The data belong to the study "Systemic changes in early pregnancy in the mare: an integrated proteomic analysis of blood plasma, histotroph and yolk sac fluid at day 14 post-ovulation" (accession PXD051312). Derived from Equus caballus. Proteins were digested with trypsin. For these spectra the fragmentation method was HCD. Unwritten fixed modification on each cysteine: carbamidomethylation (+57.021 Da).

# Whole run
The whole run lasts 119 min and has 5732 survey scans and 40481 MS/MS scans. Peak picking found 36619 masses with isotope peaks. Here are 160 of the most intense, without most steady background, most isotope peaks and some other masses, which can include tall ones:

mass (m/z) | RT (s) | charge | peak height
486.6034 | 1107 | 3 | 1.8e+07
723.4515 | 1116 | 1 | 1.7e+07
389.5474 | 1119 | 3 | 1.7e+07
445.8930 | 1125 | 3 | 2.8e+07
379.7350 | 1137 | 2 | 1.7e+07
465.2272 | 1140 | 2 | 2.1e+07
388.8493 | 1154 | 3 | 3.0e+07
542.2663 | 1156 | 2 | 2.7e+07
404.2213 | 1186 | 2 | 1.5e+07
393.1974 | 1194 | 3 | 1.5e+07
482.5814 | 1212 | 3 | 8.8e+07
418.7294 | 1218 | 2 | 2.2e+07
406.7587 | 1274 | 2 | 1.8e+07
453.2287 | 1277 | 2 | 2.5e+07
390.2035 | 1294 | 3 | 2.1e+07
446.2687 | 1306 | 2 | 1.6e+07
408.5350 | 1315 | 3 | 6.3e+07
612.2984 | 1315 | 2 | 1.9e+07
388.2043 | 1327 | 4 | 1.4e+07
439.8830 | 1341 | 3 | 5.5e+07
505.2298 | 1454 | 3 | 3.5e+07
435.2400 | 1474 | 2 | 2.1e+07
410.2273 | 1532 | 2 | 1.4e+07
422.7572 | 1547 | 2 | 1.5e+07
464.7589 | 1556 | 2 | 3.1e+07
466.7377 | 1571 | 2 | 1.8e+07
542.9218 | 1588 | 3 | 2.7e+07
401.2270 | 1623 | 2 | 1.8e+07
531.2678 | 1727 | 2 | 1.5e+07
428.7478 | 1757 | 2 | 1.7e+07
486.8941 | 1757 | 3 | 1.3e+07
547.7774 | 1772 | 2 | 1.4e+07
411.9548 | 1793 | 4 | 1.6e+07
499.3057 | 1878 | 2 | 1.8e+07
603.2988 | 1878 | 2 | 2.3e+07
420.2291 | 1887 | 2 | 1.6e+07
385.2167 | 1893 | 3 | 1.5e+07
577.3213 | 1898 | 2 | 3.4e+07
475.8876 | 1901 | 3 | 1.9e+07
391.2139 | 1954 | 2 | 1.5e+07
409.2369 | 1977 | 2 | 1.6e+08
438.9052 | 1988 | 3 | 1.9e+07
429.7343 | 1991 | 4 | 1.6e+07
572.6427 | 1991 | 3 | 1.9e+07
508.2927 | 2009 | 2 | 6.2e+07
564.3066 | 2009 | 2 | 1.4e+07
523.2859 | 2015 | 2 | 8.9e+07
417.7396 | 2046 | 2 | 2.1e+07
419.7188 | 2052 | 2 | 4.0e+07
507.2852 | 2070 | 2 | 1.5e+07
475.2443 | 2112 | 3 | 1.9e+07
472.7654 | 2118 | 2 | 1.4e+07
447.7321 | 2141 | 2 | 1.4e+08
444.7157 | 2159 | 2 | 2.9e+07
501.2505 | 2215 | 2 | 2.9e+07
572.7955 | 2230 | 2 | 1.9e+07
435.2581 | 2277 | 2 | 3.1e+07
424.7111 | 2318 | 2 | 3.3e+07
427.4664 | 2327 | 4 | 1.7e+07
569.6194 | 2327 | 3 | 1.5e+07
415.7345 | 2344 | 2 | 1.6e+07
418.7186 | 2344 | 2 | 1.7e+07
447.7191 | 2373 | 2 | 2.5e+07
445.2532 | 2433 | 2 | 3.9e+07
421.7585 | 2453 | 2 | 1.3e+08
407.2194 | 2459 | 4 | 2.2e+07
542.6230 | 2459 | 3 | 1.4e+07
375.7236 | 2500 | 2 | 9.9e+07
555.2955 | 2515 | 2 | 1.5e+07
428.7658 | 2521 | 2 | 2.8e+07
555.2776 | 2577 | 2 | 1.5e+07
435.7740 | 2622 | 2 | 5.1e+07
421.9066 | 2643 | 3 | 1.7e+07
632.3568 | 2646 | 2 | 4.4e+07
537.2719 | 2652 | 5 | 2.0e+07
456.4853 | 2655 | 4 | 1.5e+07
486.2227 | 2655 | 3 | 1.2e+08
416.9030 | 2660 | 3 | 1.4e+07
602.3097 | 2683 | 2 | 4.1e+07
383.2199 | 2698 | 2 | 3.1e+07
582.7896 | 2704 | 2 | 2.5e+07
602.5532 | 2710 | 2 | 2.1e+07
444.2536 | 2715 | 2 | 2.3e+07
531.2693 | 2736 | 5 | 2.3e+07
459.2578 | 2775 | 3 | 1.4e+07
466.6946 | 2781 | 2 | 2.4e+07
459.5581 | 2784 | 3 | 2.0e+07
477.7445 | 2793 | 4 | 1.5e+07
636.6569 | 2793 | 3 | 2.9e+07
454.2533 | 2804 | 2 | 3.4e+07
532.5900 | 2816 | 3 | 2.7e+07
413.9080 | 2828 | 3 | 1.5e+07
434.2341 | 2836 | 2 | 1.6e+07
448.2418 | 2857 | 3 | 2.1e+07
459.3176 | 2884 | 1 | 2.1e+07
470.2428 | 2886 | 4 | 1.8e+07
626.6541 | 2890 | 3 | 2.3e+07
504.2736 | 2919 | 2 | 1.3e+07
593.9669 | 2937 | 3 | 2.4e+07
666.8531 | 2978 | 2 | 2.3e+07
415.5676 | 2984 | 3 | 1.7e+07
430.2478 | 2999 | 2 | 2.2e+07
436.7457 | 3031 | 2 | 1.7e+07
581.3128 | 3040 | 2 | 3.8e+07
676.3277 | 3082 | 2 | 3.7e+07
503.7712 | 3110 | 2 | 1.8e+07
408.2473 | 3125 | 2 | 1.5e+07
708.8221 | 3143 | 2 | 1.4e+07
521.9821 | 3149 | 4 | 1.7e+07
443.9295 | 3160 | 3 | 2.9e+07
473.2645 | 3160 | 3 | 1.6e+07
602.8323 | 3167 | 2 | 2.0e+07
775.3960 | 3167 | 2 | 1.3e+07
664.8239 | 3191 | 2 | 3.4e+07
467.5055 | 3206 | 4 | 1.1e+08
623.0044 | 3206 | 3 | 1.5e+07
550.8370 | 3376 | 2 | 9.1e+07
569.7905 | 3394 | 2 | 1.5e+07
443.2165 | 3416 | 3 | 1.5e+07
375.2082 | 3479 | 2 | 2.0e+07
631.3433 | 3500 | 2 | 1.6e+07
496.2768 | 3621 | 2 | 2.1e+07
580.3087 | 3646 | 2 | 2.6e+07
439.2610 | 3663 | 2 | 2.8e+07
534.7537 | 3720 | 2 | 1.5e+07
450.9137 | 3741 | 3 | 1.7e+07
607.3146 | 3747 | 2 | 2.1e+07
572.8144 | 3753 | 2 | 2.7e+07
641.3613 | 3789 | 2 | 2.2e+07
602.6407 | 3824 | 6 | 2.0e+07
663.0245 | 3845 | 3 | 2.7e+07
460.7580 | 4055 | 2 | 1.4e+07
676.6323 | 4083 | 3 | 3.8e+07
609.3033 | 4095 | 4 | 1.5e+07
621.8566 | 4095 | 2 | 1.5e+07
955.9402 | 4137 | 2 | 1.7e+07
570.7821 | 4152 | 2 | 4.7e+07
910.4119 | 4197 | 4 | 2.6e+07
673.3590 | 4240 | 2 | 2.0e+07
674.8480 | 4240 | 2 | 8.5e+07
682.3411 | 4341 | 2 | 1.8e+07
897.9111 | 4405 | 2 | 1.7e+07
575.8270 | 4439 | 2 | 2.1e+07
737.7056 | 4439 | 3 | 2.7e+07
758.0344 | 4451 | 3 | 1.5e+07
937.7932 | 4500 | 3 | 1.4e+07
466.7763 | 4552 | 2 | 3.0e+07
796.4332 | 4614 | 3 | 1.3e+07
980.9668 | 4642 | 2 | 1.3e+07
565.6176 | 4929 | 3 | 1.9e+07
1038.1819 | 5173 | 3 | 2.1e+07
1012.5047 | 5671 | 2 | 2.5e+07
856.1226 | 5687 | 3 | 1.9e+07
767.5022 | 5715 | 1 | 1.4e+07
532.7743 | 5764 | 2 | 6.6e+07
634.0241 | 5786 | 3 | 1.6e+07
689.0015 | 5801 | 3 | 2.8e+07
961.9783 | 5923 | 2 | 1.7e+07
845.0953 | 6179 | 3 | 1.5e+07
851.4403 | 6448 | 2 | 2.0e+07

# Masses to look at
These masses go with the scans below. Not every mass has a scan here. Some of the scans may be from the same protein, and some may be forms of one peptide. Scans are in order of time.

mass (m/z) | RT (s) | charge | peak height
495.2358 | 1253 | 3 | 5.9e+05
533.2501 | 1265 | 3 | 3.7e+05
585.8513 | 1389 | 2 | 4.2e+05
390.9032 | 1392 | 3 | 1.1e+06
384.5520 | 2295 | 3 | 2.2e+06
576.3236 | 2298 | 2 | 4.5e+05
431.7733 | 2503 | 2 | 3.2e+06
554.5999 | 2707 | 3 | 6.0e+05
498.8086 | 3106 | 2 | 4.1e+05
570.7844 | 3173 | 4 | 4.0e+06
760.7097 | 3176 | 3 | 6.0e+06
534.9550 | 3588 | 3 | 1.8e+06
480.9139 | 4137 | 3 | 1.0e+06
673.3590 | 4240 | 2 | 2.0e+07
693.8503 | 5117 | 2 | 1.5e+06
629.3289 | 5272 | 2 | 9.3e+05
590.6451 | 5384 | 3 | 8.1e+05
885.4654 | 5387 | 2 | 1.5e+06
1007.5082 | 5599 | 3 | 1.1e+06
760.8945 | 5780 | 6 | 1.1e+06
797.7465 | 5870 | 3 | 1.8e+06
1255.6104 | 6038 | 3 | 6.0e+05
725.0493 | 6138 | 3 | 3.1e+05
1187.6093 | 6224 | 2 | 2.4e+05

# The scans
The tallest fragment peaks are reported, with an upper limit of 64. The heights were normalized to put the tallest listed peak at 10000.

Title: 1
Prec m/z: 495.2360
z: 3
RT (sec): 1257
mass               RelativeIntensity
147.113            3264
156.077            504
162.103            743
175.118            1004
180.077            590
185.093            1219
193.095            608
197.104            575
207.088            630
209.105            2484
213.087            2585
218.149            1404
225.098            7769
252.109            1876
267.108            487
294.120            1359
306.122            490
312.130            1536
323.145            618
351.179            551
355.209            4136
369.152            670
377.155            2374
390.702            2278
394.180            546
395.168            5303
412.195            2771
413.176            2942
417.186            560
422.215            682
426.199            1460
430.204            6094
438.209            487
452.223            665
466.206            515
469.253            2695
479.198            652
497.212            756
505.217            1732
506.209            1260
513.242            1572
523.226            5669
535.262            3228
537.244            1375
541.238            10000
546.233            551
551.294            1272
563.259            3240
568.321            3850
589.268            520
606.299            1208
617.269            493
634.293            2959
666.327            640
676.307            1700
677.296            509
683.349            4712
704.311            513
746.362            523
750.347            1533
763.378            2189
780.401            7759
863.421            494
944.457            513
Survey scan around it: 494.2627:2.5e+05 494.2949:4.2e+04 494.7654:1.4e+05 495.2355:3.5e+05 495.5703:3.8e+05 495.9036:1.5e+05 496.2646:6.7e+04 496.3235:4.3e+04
Ion assignments:
147.11: y1 +K
218.15: y2 +A
355.21: y3 +H
469.25: y4 +N
568.32: y5 +V
683.35: y6 +D
780.40: y7 +P
390.70: y7++
225.10: b2 +HS
312.13: b3 +S
413.18: b4 +T
541.24: b5 +Q
452.22: y4-NH3
551.29: y5-NH3
666.33: y6-NH3
763.38: y7-NH3
207.09: b2-H2O
294.12: b3-H2O
395.17: b4-H2O
523.23: b5-H2O
197.10: a2
513.24: a5
185.09: internal PD-CO
209.11: internal HA
213.09: internal PD
252.11: internal NH
323.15: internal NHA
351.18: internal VNH
422.22: internal VNHA
426.20: internal PDVN
466.21: internal DVNH
563.26: internal PDVNH
634.29: internal PDVNHA
Best hit: HSSTQYPDVNHAK (confidence 99%)

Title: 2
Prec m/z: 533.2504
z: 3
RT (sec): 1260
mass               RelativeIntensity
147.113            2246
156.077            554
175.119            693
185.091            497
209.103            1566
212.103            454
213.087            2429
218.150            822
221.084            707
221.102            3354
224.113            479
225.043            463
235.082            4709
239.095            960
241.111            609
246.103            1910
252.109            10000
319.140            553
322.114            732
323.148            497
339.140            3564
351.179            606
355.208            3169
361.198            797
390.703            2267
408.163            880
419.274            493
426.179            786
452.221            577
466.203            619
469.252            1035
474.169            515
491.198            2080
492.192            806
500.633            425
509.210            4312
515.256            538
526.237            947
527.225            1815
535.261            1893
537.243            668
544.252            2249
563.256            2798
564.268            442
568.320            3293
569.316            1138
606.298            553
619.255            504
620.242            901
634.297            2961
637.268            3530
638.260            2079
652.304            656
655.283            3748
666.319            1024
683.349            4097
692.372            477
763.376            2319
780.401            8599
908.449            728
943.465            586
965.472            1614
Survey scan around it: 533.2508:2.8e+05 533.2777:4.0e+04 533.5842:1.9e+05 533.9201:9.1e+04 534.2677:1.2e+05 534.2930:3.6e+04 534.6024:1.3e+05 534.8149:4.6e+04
Against scan 1, the neutral mass is about 114.04 Da heavier. Recurring here: scan 1's y1, y2, y3, y4, y5, y6, y7 and y7++. Moved by the same mass: scan 1's b2 to 339.14 (b3 here), b3 to 426.18 (b4 here), b4 to 527.23 (b5 here), b5 to 655.28 (b6 here).
Ion assignments:
147.11: y1 +K
218.15: y2 +A
355.21: y3 +H
469.25: y4 +N
568.32: y5 +V
683.35: y6 +D
780.40: y7 +P
390.70: y7++
943.47: y8 +Y
252.11: b2 +NH
339.14: b3 +S
426.18: b4 +S
527.23: b5 +T
655.28: b6 +Q
452.22: y4-NH3
666.32: y6-NH3
763.38: y7-NH3
235.08: b2-NH3
322.11: b3-NH3
408.16: b4-H2O
509.21: b5-H2O
637.27: b6-H2O
638.26: b6-NH3
319.14: b6-H2O++
224.11: a2
185.09: internal PD-CO
209.10: internal HA
213.09: internal PD
323.15: internal NHA
351.18: internal VNH
466.20: internal DVNH
563.26: internal PDVNH
634.30: internal PDVNHA
Best hit: NHSSTQYPDVNHAK (confidence 99%)

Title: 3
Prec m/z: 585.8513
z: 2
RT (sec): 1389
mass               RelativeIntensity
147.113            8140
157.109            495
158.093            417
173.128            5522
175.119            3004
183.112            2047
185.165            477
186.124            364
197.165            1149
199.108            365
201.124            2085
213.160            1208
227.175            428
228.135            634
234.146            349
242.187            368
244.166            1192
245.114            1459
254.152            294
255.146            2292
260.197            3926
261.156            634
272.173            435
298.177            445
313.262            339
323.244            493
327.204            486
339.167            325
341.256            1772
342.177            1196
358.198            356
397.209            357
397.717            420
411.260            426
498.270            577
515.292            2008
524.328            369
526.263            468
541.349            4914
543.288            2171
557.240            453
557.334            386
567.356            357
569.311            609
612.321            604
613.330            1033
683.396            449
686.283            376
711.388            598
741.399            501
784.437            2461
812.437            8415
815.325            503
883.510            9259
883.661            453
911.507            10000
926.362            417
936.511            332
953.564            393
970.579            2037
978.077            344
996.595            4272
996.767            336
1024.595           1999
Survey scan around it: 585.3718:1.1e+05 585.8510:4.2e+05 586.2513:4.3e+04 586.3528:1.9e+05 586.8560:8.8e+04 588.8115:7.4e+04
Ion assignments:
147.11: y1 +K
260.20: y2 +I
970.58: y9
201.12: b2 +TV
741.40: b7
812.44: b8 +A
911.51: b9 +V
1024.60: b10 +I
242.19: y2-H2O
341.26: y3-H2O
953.56: y9-NH3
183.11: b2-H2O
397.72: b8-H2O++
173.13: a2
784.44: a8
883.51: a9
996.60: a10
185.17: internal VI-CO
213.16: internal VI
228.14: internal VQ
Best hit: TVQQRGAAVIK (confidence 99%)

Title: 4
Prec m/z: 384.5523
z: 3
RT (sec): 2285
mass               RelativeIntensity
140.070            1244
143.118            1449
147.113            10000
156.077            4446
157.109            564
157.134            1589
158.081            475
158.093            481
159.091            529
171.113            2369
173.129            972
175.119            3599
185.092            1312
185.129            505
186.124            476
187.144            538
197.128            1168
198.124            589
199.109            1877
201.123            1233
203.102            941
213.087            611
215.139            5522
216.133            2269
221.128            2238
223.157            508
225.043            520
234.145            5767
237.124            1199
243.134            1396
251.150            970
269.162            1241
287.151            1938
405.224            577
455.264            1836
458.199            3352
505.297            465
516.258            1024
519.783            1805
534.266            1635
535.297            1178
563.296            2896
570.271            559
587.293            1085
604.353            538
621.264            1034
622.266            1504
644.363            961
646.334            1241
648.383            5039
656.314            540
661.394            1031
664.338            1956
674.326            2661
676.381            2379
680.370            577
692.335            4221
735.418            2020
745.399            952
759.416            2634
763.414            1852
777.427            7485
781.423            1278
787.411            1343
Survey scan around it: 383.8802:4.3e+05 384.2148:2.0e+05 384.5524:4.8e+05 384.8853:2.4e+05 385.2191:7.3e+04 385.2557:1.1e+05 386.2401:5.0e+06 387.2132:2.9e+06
Ion assignments:
147.11: y1 +K
234.15: y2 +S
505.30: y5 +ASL
661.39: y6 +R
455.26: y8++ +TF
519.78: y9++ +E
243.13: b2 +IE
216.13: y2-H2O
787.41: b7-H2O
215.14: a2
405.22: internal TFR
534.27: internal ETFR
Best hit: IETFRASLSK (confidence 99%)

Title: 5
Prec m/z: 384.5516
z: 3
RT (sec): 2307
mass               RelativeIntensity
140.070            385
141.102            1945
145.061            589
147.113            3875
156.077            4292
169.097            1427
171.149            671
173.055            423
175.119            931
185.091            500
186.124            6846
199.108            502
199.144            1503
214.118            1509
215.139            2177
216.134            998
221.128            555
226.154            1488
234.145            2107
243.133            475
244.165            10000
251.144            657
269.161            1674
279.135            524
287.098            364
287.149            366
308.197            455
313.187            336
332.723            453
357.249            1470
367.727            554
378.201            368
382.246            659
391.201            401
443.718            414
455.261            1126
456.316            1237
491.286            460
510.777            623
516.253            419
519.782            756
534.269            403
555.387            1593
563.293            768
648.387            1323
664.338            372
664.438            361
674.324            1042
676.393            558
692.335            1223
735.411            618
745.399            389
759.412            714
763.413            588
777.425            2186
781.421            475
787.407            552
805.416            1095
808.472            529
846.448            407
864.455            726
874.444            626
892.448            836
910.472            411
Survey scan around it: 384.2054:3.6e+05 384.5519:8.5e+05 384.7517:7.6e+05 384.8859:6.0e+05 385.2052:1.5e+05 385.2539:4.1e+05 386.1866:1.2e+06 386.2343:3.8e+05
The same precursor as scan 4 and at about the same time. Recurring here: that scan's b2, y1, y2, y8++ and y9++.
Ion assignments:
147.11: y1 +K
234.15: y2 +S
808.47: y7
455.26: y8++ +T
519.78: y9++ +E
243.13: b2 +IE
805.42: b7
216.13: y2-H2O
510.78: y9-H2O++
787.41: b7-H2O
215.14: a2
777.43: a7
Best hit: IETFRASLSK (confidence 99%)

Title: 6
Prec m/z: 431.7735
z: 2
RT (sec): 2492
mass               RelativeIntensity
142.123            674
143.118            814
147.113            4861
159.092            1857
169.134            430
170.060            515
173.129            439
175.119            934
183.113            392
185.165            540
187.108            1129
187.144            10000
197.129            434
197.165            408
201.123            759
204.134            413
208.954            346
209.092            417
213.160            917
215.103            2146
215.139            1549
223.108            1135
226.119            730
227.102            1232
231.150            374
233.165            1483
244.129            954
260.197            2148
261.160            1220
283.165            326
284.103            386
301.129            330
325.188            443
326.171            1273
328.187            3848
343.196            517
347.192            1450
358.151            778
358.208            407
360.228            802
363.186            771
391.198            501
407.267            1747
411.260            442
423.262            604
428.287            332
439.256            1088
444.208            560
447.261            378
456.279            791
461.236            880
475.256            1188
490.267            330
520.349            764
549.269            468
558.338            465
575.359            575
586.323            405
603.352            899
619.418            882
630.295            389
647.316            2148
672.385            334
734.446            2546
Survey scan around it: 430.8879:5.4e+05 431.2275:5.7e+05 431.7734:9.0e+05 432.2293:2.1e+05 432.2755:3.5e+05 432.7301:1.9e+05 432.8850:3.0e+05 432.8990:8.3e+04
Ion assignments:
147.11: y1 +K
260.20: y2 +L
407.27: y3 +F
520.35: y4 +L
619.42: y5 +V
734.45: y6 +D
244.13: b2 +KD
343.20: b3 +V
456.28: b4 +L
603.35: b5 +F
226.12: b2-H2O
227.10: b2-NH3
325.19: b3-H2O
326.17: b3-NH3
439.26: b4-NH3
586.32: b5-NH3
428.29: a4
575.36: a5
423.26: precursor-NH3++
328.19: internal DVL
360.23: internal VLF
475.26: internal DVLF
Best hit: KDVLFLK (confidence 99%)

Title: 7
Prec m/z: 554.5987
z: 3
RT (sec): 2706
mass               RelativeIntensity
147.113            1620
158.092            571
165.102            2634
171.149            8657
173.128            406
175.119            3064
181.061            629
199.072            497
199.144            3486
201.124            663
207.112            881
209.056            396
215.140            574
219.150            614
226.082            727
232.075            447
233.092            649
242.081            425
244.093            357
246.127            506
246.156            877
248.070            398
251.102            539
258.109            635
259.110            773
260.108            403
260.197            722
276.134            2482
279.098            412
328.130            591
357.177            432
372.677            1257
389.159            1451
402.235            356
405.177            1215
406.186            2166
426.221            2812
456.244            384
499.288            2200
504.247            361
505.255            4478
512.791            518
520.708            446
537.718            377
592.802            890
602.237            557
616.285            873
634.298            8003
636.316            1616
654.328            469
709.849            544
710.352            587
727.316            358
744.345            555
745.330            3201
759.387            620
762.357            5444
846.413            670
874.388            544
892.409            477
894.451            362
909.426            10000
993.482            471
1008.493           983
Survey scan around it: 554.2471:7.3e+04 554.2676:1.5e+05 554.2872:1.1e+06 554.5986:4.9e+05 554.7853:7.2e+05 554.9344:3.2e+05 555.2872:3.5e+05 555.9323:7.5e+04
Ion assignments:
175.12: y1 +R
426.22: y3 +HN
654.33: y5 +LD
456.24: y7++ +TR
512.79: y8++ +L
592.80: y9++ +C
636.32: y10++ +S
709.85: y11++ +F
244.09: b2 +EN
744.35: b12++
158.09: y1-NH3
894.45: y7-NH3
226.08: b2-H2O
710.35: y11++ isotope
Best hit: ENFSCLTRLDHNR (confidence 90%)

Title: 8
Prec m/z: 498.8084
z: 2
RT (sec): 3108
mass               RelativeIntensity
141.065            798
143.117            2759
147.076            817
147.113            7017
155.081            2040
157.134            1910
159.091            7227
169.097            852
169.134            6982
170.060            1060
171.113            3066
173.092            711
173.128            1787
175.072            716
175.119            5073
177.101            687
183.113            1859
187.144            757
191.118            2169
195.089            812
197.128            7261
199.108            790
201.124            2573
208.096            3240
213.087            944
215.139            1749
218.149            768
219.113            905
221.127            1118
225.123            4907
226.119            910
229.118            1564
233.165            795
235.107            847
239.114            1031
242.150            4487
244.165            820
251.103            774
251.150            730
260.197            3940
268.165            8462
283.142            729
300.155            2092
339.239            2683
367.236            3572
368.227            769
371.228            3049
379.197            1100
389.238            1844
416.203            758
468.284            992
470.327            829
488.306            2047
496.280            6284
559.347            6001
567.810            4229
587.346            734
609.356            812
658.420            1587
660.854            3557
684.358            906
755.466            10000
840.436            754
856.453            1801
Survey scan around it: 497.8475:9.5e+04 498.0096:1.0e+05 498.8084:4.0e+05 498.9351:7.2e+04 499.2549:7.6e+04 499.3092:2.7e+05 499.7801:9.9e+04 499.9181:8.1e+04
Ion assignments:
147.11: y1 +K
260.20: y2 +L
389.24: y3 +E
488.31: y4 +V
559.35: y5 +A
658.42: y6 +V
755.47: y7 +P
242.15: b2 +LQ
371.23: y3-H2O
225.12: b2-NH3
268.17: internal PVA
300.16: internal AVE
367.24: internal PVAV
496.28: internal PVAVE
Best hit: LQPVAVELK (confidence 99%)

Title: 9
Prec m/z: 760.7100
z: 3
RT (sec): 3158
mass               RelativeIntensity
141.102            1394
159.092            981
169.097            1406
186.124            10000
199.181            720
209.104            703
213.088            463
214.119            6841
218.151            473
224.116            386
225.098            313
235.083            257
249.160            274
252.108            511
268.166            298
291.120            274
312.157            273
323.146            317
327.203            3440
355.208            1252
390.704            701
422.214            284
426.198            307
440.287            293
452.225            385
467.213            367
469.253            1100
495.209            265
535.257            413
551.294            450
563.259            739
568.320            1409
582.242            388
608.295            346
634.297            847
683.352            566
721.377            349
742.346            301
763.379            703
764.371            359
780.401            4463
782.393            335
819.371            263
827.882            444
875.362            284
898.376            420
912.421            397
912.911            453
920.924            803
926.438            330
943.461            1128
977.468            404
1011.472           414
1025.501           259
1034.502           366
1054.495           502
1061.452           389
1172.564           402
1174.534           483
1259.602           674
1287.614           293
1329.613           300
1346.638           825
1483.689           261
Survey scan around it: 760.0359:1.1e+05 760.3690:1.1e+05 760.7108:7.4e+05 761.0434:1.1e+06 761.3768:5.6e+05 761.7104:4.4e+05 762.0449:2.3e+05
Relative to scan 2, this peptide measures about 682.38 Da heavier. The peaks in common include scan 2's y2, y3, y4, y5, y6, y7, y7++ and y8.
Ion assignments:
218.15: y2 +AK
355.21: y3 +H
469.25: y4 +N
568.32: y5 +V
683.35: y6 +D
780.40: y7 +P
390.70: y7++
943.46: y8 +Y
1172.56: y10 +TQ
1259.60: y11 +S
1346.64: y12 +S
1483.69: y13 +H
742.35: y13++
827.88: y15++ +GN
920.92: y16++ +W
977.47: y17++ +I
214.12: b2 +NV
327.20: b3 +I
440.29: b4 +I
452.23: y4-NH3
551.29: y5-NH3
763.38: y7-NH3
926.44: y8-NH3
1054.50: y9-NH3
1329.61: y12-NH3
819.37: y15-NH3++
912.42: y16-NH3++
1025.50: y18-NH3++
186.12: a2
209.10: internal HA
213.09: internal PD
224.12: internal NH-CO
225.10: internal HS
252.11: internal NH
312.16: internal PDV
323.15: internal NHA
422.21: internal VNHA
426.20: internal PDVN
495.21: internal WGNH
563.26: internal PDVNH
634.30: internal PDVNHA
159.09: immonium W
Best hit: NVIIWGNHSSTQYPDVNHAK (confidence 99%)

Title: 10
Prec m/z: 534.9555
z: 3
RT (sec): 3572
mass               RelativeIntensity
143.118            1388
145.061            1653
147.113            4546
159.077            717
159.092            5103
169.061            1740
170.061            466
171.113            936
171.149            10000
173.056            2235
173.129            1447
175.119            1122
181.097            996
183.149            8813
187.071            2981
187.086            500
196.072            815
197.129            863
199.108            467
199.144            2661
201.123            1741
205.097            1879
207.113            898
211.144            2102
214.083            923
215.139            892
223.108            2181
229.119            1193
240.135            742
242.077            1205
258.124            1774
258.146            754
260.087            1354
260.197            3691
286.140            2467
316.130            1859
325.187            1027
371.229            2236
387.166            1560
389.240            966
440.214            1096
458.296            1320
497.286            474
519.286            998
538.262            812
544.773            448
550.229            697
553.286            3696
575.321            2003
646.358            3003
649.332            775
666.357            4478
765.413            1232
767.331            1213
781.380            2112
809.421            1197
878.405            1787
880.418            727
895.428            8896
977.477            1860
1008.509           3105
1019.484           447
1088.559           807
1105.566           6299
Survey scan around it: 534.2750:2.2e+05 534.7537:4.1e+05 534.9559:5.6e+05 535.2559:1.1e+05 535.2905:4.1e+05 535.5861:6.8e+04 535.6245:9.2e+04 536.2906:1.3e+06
Ion assignments:
147.11: y1 +K
519.29: y4 +SRE
666.36: y5 +F
781.38: y6 +D
895.43: y7 +N
1008.51: y8 +I
1105.57: y9 +P
553.29: y9++
199.14: b2 +VV
258.15: y2-H2O
649.33: y5-NH3
878.41: y7-NH3
544.77: y9-NH3++
171.15: a2
286.14: internal VEG
325.19: internal PIN
440.21: internal PIND
Best hit: VVEGLPINDFSREK (confidence 99%)

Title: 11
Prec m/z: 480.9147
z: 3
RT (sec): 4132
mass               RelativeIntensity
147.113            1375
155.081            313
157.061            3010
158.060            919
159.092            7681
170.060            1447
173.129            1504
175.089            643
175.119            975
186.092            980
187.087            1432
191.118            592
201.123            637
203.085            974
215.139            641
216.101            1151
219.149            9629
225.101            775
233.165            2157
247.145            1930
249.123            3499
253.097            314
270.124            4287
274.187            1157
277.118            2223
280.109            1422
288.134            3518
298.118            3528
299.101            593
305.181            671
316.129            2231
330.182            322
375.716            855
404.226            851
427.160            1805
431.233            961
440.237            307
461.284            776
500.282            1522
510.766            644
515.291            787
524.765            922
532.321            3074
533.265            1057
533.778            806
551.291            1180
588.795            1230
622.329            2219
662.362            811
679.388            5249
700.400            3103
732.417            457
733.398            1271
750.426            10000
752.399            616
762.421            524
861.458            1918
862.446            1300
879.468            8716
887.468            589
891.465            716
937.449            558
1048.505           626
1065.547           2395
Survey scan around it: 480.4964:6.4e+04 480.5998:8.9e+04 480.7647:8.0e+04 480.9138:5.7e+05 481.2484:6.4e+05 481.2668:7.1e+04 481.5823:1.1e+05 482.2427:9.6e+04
Ion assignments:
147.11: y1 +K
305.18: y3 +GT
461.28: y4 +R
532.32: y5 +A
679.39: y6 +F
750.43: y7 +A
375.72: y7++
879.47: y8 +E
440.24: y8++
1065.55: y9 +W
247.15: b2 +VF
515.29: y5-NH3
662.36: y6-NH3
732.42: y7-H2O
733.40: y7-NH3
861.46: y8-H2O
862.45: y8-NH3
431.23: y8-H2O++
524.77: y9-NH3++
588.80: y10-H2O++
219.15: a2
249.12: internal FE-CO
277.12: internal FE
288.13: internal EW-CO
298.12: internal EW-H2O
316.13: internal EW
159.09: immonium W
Best hit: VFEWEAFARGTK (confidence 99%)

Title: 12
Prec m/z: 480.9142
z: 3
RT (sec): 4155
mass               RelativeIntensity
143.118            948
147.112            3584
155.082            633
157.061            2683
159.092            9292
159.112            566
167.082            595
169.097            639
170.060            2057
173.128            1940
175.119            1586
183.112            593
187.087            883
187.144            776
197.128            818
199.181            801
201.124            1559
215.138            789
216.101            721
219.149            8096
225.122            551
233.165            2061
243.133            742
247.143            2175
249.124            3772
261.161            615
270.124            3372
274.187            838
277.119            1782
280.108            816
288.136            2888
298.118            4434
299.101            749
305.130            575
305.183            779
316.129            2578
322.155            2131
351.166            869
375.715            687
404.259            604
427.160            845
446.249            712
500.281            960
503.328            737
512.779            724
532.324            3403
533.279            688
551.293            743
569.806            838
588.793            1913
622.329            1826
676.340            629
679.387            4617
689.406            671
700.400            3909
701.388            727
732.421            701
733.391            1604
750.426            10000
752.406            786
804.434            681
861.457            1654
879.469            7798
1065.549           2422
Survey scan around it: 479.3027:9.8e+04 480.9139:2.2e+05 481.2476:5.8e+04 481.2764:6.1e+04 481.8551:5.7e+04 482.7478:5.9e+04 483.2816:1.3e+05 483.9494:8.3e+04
Same precursor as scan 11 and at about the same time. The peaks in common include that scan's y1, y3, y5, y6, y7, y7++, y8 and y9.
Ion assignments:
147.11: y1 +K
305.18: y3 +GT
532.32: y5 +AR
679.39: y6 +F
750.43: y7 +A
375.72: y7++
879.47: y8 +E
1065.55: y9 +W
533.28: y9++
247.14: b2 +VF
732.42: y7-H2O
733.39: y7-NH3
861.46: y8-H2O
588.79: y10-H2O++
219.15: a2
249.12: internal FE-CO
277.12: internal FE
288.14: internal EW-CO
298.12: internal EW-H2O
316.13: internal EW
446.25: internal AFAR
159.09: immonium W
Best hit: VFEWEAFARGTK (confidence 99%)

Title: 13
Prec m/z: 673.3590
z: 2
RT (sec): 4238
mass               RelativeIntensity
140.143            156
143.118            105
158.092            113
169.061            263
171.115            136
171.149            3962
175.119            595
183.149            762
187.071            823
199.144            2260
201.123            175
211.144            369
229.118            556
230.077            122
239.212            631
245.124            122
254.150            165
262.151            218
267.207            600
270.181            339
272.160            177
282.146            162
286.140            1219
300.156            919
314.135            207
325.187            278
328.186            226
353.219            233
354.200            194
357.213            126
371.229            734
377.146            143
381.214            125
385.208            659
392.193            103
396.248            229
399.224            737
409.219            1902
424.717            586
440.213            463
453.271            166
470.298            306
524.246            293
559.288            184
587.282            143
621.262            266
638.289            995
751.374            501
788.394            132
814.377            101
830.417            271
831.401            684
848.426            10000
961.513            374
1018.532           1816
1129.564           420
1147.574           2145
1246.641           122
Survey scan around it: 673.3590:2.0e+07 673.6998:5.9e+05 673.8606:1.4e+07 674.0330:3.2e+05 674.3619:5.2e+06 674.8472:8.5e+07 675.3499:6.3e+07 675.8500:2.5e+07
Compared with scan 10, this peptide measures about 257.14 Da lighter. Recurring here: scan 10's b2. Moved by the same mass: that scan's y4 to 262.15 (y2 here), y5 to 409.22 (y3 here), y6 to 524.25 (y4 here), y7 to 638.29 (y5 here), y8 to 751.37 (y6 here).
Ion assignments:
175.12: y1 +R
262.15: y2 +S
409.22: y3 +F
524.25: y4 +D
638.29: y5 +N
751.37: y6 +I
848.43: y7 +P
424.72: y7++
961.51: y8 +L
1018.53: y9 +G
1147.57: y10 +E
1246.64: y11 +V
199.14: b2 +VV
328.19: b3 +E
385.21: b4 +G
158.09: y1-NH3
245.12: y2-NH3
392.19: y3-NH3
621.26: y5-NH3
830.42: y7-H2O
831.40: y7-NH3
1129.56: y10-H2O
171.15: a2
357.21: a4
169.06: internal EG-H2O
183.15: internal LP-CO
187.07: internal EG
201.12: internal VE-CO
211.14: internal LP
229.12: internal VE
230.08: internal ND
282.15: internal EGL-H2O
286.14: internal VEG
300.16: internal EGL
325.19: internal PIN
377.15: internal NDF
399.22: internal VEGL
440.21: internal PIND
587.28: internal PINDF
Best hit: VVEGLPINDFSR (confidence 99%)

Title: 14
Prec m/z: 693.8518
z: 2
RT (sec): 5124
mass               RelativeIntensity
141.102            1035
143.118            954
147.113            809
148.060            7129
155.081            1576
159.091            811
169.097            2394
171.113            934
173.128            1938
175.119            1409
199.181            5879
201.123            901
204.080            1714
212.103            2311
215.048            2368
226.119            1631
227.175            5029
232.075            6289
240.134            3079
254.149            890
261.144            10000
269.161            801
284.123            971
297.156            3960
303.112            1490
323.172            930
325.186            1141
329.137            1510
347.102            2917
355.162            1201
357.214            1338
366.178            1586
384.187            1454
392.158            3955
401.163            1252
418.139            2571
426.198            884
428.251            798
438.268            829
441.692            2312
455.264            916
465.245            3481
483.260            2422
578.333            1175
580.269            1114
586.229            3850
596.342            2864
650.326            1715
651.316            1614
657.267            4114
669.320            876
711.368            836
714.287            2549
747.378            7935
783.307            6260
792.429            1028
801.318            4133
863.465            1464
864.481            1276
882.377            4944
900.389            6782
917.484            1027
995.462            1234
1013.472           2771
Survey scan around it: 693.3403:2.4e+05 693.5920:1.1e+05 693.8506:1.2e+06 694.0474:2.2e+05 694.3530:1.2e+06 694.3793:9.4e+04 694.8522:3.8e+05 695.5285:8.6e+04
Ion assignments:
148.06: y1 +E
261.14: y2 +L
232.08: b2 +AC
303.11: b3 +A
418.14: b4 +D
586.23: b6 +PA
657.27: b7 +A
714.29: b8 +G
801.32: b9 +S
900.39: b10 +V
1013.47: b11 +I
783.31: b9-H2O
882.38: b10-H2O
995.46: b11-H2O
204.08: a2
141.10: internal PA-CO
169.10: internal PA
199.18: internal IL-CO
227.18: internal IL
240.13: internal PAA
284.12: internal ADP
297.16: internal PAAG
347.10: internal CAD
355.16: internal ADPA
357.21: internal GSVI
384.19: internal PAAGS
483.26: internal PAAGSV
Best hit: ACADPAAGSVILLE (confidence 99%)

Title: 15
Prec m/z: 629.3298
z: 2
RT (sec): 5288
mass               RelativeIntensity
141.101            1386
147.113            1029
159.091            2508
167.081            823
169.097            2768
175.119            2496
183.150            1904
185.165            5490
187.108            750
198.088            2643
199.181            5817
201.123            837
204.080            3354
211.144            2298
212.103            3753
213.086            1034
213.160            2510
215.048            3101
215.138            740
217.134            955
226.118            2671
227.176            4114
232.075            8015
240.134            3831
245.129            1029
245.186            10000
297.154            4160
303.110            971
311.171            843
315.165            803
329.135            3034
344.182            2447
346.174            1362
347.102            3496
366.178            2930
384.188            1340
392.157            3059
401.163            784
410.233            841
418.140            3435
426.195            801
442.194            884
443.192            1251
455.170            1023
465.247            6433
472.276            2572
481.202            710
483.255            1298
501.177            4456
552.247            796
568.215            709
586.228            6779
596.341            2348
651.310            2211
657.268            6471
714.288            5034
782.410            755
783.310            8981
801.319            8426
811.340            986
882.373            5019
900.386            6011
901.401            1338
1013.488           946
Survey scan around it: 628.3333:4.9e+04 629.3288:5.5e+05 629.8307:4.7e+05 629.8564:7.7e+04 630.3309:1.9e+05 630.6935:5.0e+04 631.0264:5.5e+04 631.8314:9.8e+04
Relative to scan 14, this peptide measures about 129.04 Da lighter. Shared peaks include that scan's b2, b3, b4, b6, b7, b8, b9 and b10.
Ion assignments:
245.19: y2 +LL
232.08: b2 +AC
303.11: b3 +A
418.14: b4 +D
586.23: b6 +PA
657.27: b7 +A
714.29: b8 +G
801.32: b9 +S
900.39: b10 +V
227.18: y2-H2O
568.22: b6-H2O
783.31: b9-H2O
882.37: b10-H2O
204.08: a2
141.10: internal PA-CO
169.10: internal PA
185.17: internal VI-CO
187.11: internal SV
213.09: internal DP
213.16: internal VI
240.13: internal PAA
297.15: internal PAAG
315.17: internal AGSV
347.10: internal CAD
384.19: internal PAAGS
483.26: internal PAAGSV
Best hit: ACADPAAGSVILL (confidence 99%)

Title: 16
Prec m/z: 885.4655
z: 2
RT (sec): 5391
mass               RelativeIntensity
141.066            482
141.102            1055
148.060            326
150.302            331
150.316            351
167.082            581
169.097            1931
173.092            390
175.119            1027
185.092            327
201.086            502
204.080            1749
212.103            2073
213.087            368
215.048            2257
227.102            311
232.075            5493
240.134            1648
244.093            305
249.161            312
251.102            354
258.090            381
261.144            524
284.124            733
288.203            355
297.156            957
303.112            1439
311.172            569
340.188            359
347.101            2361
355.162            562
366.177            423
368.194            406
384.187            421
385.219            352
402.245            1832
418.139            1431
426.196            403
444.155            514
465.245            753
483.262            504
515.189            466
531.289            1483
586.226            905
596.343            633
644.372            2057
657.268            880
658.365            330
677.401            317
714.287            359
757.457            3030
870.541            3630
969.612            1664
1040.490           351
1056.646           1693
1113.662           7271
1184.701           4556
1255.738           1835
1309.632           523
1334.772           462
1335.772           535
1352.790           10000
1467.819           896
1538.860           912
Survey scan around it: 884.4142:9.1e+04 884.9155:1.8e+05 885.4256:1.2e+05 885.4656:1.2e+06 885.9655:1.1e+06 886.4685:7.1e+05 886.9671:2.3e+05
Relative to scan 14, the neutral mass is about 383.23 Da heavier. Recurring here: scan 14's b2, b3, b4, b6, b7 and b8. Shifted by that mass: that scan's y1 to 531.29 (y4 here), y2 to 644.37 (y5 here).
Ion assignments:
175.12: y1 +R
288.20: y2 +L
402.25: y3 +N
531.29: y4 +E
644.37: y5 +L
757.46: y6 +L
870.54: y7 +I
969.61: y8 +V
1056.65: y9 +S
1113.66: y10 +G
1184.70: y11 +A
1255.74: y12 +A
1352.79: y13 +P
1467.82: y14 +D
1538.86: y15 +A
232.08: b2 +AC
303.11: b3 +A
418.14: b4 +D
515.19: b5 +P
586.23: b6 +A
657.27: b7 +A
714.29: b8 +G
385.22: y3-NH3
1334.77: y13-H2O
1335.77: y13-NH3
204.08: a2
141.10: internal PA-CO
169.10: internal PA
185.09: internal DP-CO
213.09: internal DP
240.13: internal PAA
244.09: internal EN
284.12: internal ADP
297.16: internal PAAG
347.10: internal CAD
355.16: internal ADPA
384.19: internal PAAGS
444.16: internal CADP
Best hit: ACADPAAGSVILLENLR (confidence 99%)

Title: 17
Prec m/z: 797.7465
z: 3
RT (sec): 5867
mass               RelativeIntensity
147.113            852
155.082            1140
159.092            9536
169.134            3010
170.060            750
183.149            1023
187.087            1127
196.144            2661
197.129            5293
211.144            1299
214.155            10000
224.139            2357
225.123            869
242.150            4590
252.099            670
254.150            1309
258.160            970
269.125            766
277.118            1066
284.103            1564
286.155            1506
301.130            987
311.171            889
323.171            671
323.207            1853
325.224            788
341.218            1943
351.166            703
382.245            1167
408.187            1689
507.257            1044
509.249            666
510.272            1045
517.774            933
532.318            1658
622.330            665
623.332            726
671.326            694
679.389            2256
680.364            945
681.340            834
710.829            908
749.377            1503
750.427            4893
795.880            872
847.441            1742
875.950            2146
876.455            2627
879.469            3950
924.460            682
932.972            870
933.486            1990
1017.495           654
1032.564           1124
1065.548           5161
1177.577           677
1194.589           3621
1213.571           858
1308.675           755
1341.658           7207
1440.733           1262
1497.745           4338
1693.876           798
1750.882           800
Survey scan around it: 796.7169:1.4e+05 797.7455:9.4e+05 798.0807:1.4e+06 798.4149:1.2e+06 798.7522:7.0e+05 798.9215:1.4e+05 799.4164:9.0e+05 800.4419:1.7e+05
Relative to scan 11, this peptide measures about 950.50 Da heavier. Shared peaks include that scan's y1, y5, y6, y7, y8 and y9.
Ion assignments:
147.11: y1 +K
532.32: y5
679.39: y6 +F
750.43: y7 +A
879.47: y8 +E
1065.55: y9 +W
1194.59: y10 +E
1341.66: y11 +F
1440.73: y12 +V
1497.75: y13 +G
749.38: y13++
1693.88: y15 +PV
847.44: y15++
1750.88: y16 +G
875.95: y16++
932.97: y17++ +N
242.15: b2 +QI
341.22: b3 +V
924.46: y17-NH3++
1017.50: y18-NH3++
224.14: b2-H2O
225.12: b2-NH3
323.21: b3-H2O
510.27: b4-NH3
623.33: b5-H2O
681.34: b6-NH3
933.49: b9-H2O
1032.56: b10-H2O
1308.68: b12-H2O
214.16: a2
155.08: internal GP
169.13: internal PV-CO
197.13: internal PV
254.15: internal GPV
258.16: internal VW-CO
269.13: internal NGP
277.12: internal FE
286.16: internal VW
301.13: internal WN
311.17: internal GPVG
159.09: immonium W
876.46: y16++ isotope
Best hit: QIVWNGPVGVFEWEAFARGTK (confidence 99%)

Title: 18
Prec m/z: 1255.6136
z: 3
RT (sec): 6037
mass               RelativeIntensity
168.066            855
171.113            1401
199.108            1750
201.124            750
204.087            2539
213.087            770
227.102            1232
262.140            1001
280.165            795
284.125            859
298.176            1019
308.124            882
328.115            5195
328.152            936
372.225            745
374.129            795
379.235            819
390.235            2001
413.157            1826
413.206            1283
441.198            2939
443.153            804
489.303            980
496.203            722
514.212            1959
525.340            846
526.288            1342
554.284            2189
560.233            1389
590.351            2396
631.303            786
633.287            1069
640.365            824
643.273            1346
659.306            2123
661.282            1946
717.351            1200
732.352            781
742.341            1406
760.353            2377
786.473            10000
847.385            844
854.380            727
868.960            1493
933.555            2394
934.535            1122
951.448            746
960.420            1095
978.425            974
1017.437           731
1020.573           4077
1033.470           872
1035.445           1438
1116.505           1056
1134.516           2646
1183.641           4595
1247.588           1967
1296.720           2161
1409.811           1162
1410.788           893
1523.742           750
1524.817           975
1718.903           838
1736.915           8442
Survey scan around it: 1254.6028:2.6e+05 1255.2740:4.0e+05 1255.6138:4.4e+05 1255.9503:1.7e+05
Ion assignments:
262.14: y2 +DK
390.24: y3 +K
489.30: y4 +V
590.35: y5 +T
786.47: y7 +PV
1020.57: y9 +SF
1183.64: y10 +Y
1296.72: y11 +L
1409.81: y12 +L
1524.82: y13 +D
1736.92: y15 +PD
868.96: y15++
199.11: b2 +TP
328.15: b3 +E
514.21: b5 +GE
661.28: b6 +F
760.35: b7 +V
847.39: b8 +S
372.23: y3-H2O
1718.90: y15-H2O
496.20: b5-H2O
643.27: b6-H2O
742.34: b7-H2O
171.11: a2
633.29: a6
732.35: a7
201.12: internal VT
213.09: internal PD
227.10: internal PE
280.17: internal PVT-H2O
284.13: internal PEG
298.18: internal PVT
308.12: internal SYG
328.12: internal PDD
374.13: internal SDGN
441.20: internal PDDL
525.34: internal PVTVK
554.28: internal PDDLL
560.23: internal PEGEF
640.37: internal PVTVKD
659.31: internal PEGEFV
Best hit: TPEGEFVSM[Oxidation]GVVSDGNSYGVPDDLLYSFPVTVKDK (confidence 80%); or TPEGEFVSMGVVSDGNSYGVP[Oxidation]DDLLYSFPVTVKDK (confidence 10%)
The fragments leave the site open.

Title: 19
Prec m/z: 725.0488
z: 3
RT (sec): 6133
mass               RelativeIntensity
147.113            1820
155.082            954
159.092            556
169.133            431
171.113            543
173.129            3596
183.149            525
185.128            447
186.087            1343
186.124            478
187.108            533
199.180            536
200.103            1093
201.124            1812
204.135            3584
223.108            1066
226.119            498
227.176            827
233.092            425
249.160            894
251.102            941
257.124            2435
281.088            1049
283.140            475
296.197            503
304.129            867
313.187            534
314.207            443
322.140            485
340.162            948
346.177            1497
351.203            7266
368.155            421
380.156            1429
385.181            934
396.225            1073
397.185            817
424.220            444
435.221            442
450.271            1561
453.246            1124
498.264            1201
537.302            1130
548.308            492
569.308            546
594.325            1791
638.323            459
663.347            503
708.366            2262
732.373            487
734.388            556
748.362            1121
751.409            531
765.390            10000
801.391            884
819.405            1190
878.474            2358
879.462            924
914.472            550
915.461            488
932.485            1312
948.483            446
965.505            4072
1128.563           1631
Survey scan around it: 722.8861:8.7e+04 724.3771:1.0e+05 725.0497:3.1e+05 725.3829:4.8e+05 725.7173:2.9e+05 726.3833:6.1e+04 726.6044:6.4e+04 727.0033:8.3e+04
Ion assignments:
147.11: y1 +K
204.14: y2 +G
351.20: y3 +F
450.27: y4 +V
537.30: y5 +S
594.33: y6 +G
708.37: y7 +N
765.39: y8 +G
878.47: y9 +I
965.51: y10 +S
1128.56: y11 +Y
200.10: b3 +GAA
257.12: b4 +G
385.18: b5 +Q
498.26: b6 +I
569.31: b7 +A
732.37: b8 +Y
819.41: b9 +S
932.49: b10 +L
186.12: y2-H2O
187.11: y2-NH3
346.18: y7-NH3++
748.36: y8-NH3
948.48: y10-NH3
368.16: b5-NH3
801.39: b9-H2O
914.47: b10-H2O
915.46: b10-NH3
171.11: internal IG
173.13: internal SL-CO
185.13: internal IA
186.09: internal GQ
199.18: internal LL-CO
201.12: internal SL
223.11: internal YS-CO
227.18: internal LL
233.09: internal YS-H2O
251.10: internal YS
296.20: internal SLL-H2O
304.13: internal AYS-H2O
313.19: internal QIA
314.21: internal SLL
322.14: internal AYS
435.22: internal IAYS
Best hit: GAAGQIAYSLLYSIGNGSVFGK (confidence 99%)

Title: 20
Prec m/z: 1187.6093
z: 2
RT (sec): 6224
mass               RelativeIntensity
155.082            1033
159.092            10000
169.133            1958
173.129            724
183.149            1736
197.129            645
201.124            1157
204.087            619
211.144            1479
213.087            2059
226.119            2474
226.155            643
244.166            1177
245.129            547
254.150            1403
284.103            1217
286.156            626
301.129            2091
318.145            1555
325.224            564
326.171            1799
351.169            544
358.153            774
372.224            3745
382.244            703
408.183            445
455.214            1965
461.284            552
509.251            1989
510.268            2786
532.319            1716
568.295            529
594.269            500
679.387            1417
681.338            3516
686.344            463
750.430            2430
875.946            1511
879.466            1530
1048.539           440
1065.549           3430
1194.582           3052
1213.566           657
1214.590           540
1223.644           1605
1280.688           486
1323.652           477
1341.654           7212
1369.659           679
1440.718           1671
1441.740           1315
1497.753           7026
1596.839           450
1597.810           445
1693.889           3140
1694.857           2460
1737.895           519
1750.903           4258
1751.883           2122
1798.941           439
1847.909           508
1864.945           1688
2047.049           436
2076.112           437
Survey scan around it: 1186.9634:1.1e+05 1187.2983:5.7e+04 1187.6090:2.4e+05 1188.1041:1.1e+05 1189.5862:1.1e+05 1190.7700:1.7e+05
Relative to scan 17, this peptide measures about 17.01 Da lighter. The peaks in common include scan 17's y9, y10, y11, y12, y13, y15, y16 and y16++.
Ion assignments:
461.28: y4
532.32: y5 +A
679.39: y6 +F
750.43: y7 +A
879.47: y8 +E
1065.55: y9 +W
1194.58: y10 +E
1341.65: y11 +F
1440.72: y12 +V
1497.75: y13 +G
1596.84: y14 +V
1693.89: y15 +P
1750.90: y16 +G
875.95: y16++
1864.95: y17 +N
510.27: b4
681.34: b6 +NG
1048.54: y9-NH3
1323.65: y11-H2O
1847.91: y17-NH3
197.13: a2
155.08: internal GP
254.15: internal GPV
286.16: internal VW
301.13: internal WN
358.15: internal WNG
159.09: immonium W
Best hit: [Gln->pyro-Glu]-QIVWNGPVGVFEWEAFARGTK (confidence 90%)

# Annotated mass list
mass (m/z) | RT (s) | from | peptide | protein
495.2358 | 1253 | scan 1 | HSSTQYPDVNHAK | MDH1
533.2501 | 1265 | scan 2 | NHSSTQYPDVNHAK | MDH1
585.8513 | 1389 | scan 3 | TVQQRGAAVIK | MDH1
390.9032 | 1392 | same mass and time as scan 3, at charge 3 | TVQQRGAAVIK | MDH1
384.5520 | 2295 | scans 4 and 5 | IETFRASLSK | PGK1
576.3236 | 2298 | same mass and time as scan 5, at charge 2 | IETFRASLSK | PGK1
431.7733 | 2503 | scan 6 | KDVLFLK | PGK1 (or a close relative)
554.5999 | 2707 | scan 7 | ENFSCLTRLDHNR | MDH1
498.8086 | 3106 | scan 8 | LQPVAVELK | PGK1
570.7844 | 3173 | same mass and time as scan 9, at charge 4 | NVIIWGNHSSTQYPDVNHAK | MDH1
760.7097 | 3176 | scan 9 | NVIIWGNHSSTQYPDVNHAK | MDH1
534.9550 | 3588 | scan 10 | VVEGLPINDFSREK | MDH1
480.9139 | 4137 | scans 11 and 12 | VFEWEAFARGTK | PGK1
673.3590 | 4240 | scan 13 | VVEGLPINDFSR | MDH1
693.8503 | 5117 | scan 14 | ACADPAAGSVILLE | PGK1
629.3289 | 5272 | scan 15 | ACADPAAGSVILL | PGK1
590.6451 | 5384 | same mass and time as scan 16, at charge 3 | ACADPAAGSVILLENLR | PGK1
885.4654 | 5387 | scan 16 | ACADPAAGSVILLENLR | PGK1
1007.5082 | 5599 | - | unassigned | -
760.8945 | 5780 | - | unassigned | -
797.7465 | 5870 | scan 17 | QIVWNGPVGVFEWEAFARGTK | PGK1
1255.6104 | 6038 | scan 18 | TPEGEFVSM[Oxidation]GVVSDGNSYGVPDDLLYSFPVTVKDK (site uncertain) | MDH1
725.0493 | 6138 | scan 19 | GAAGQIAYSLLYSIGNGSVFGK | MDH1
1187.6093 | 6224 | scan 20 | [Gln->pyro-Glu]-QIVWNGPVGVFEWEAFARGTK | PGK1

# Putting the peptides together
- Scans 1, 2, 3, 7, 9, 10, 13, 18 and 19: 9 peptides of Malate dehydrogenase (MDH1, A0A9L0S5Z4). These scans cover residues 29-50, 168-180, 198-217, 244-254, 279-313 and 317-330 of its 352 residues.
- Scans 4, 5, 6, 8, 11, 12, 14, 15, 16, 17 and 20: 8 peptides of Phosphoglycerate kinase 1 (PGK1, P00559). These scans cover residues 78-86, 91-97, 107-123, 147-156 and 333-353 of its 417 residues. 1 of the peptides could also come from a close relative.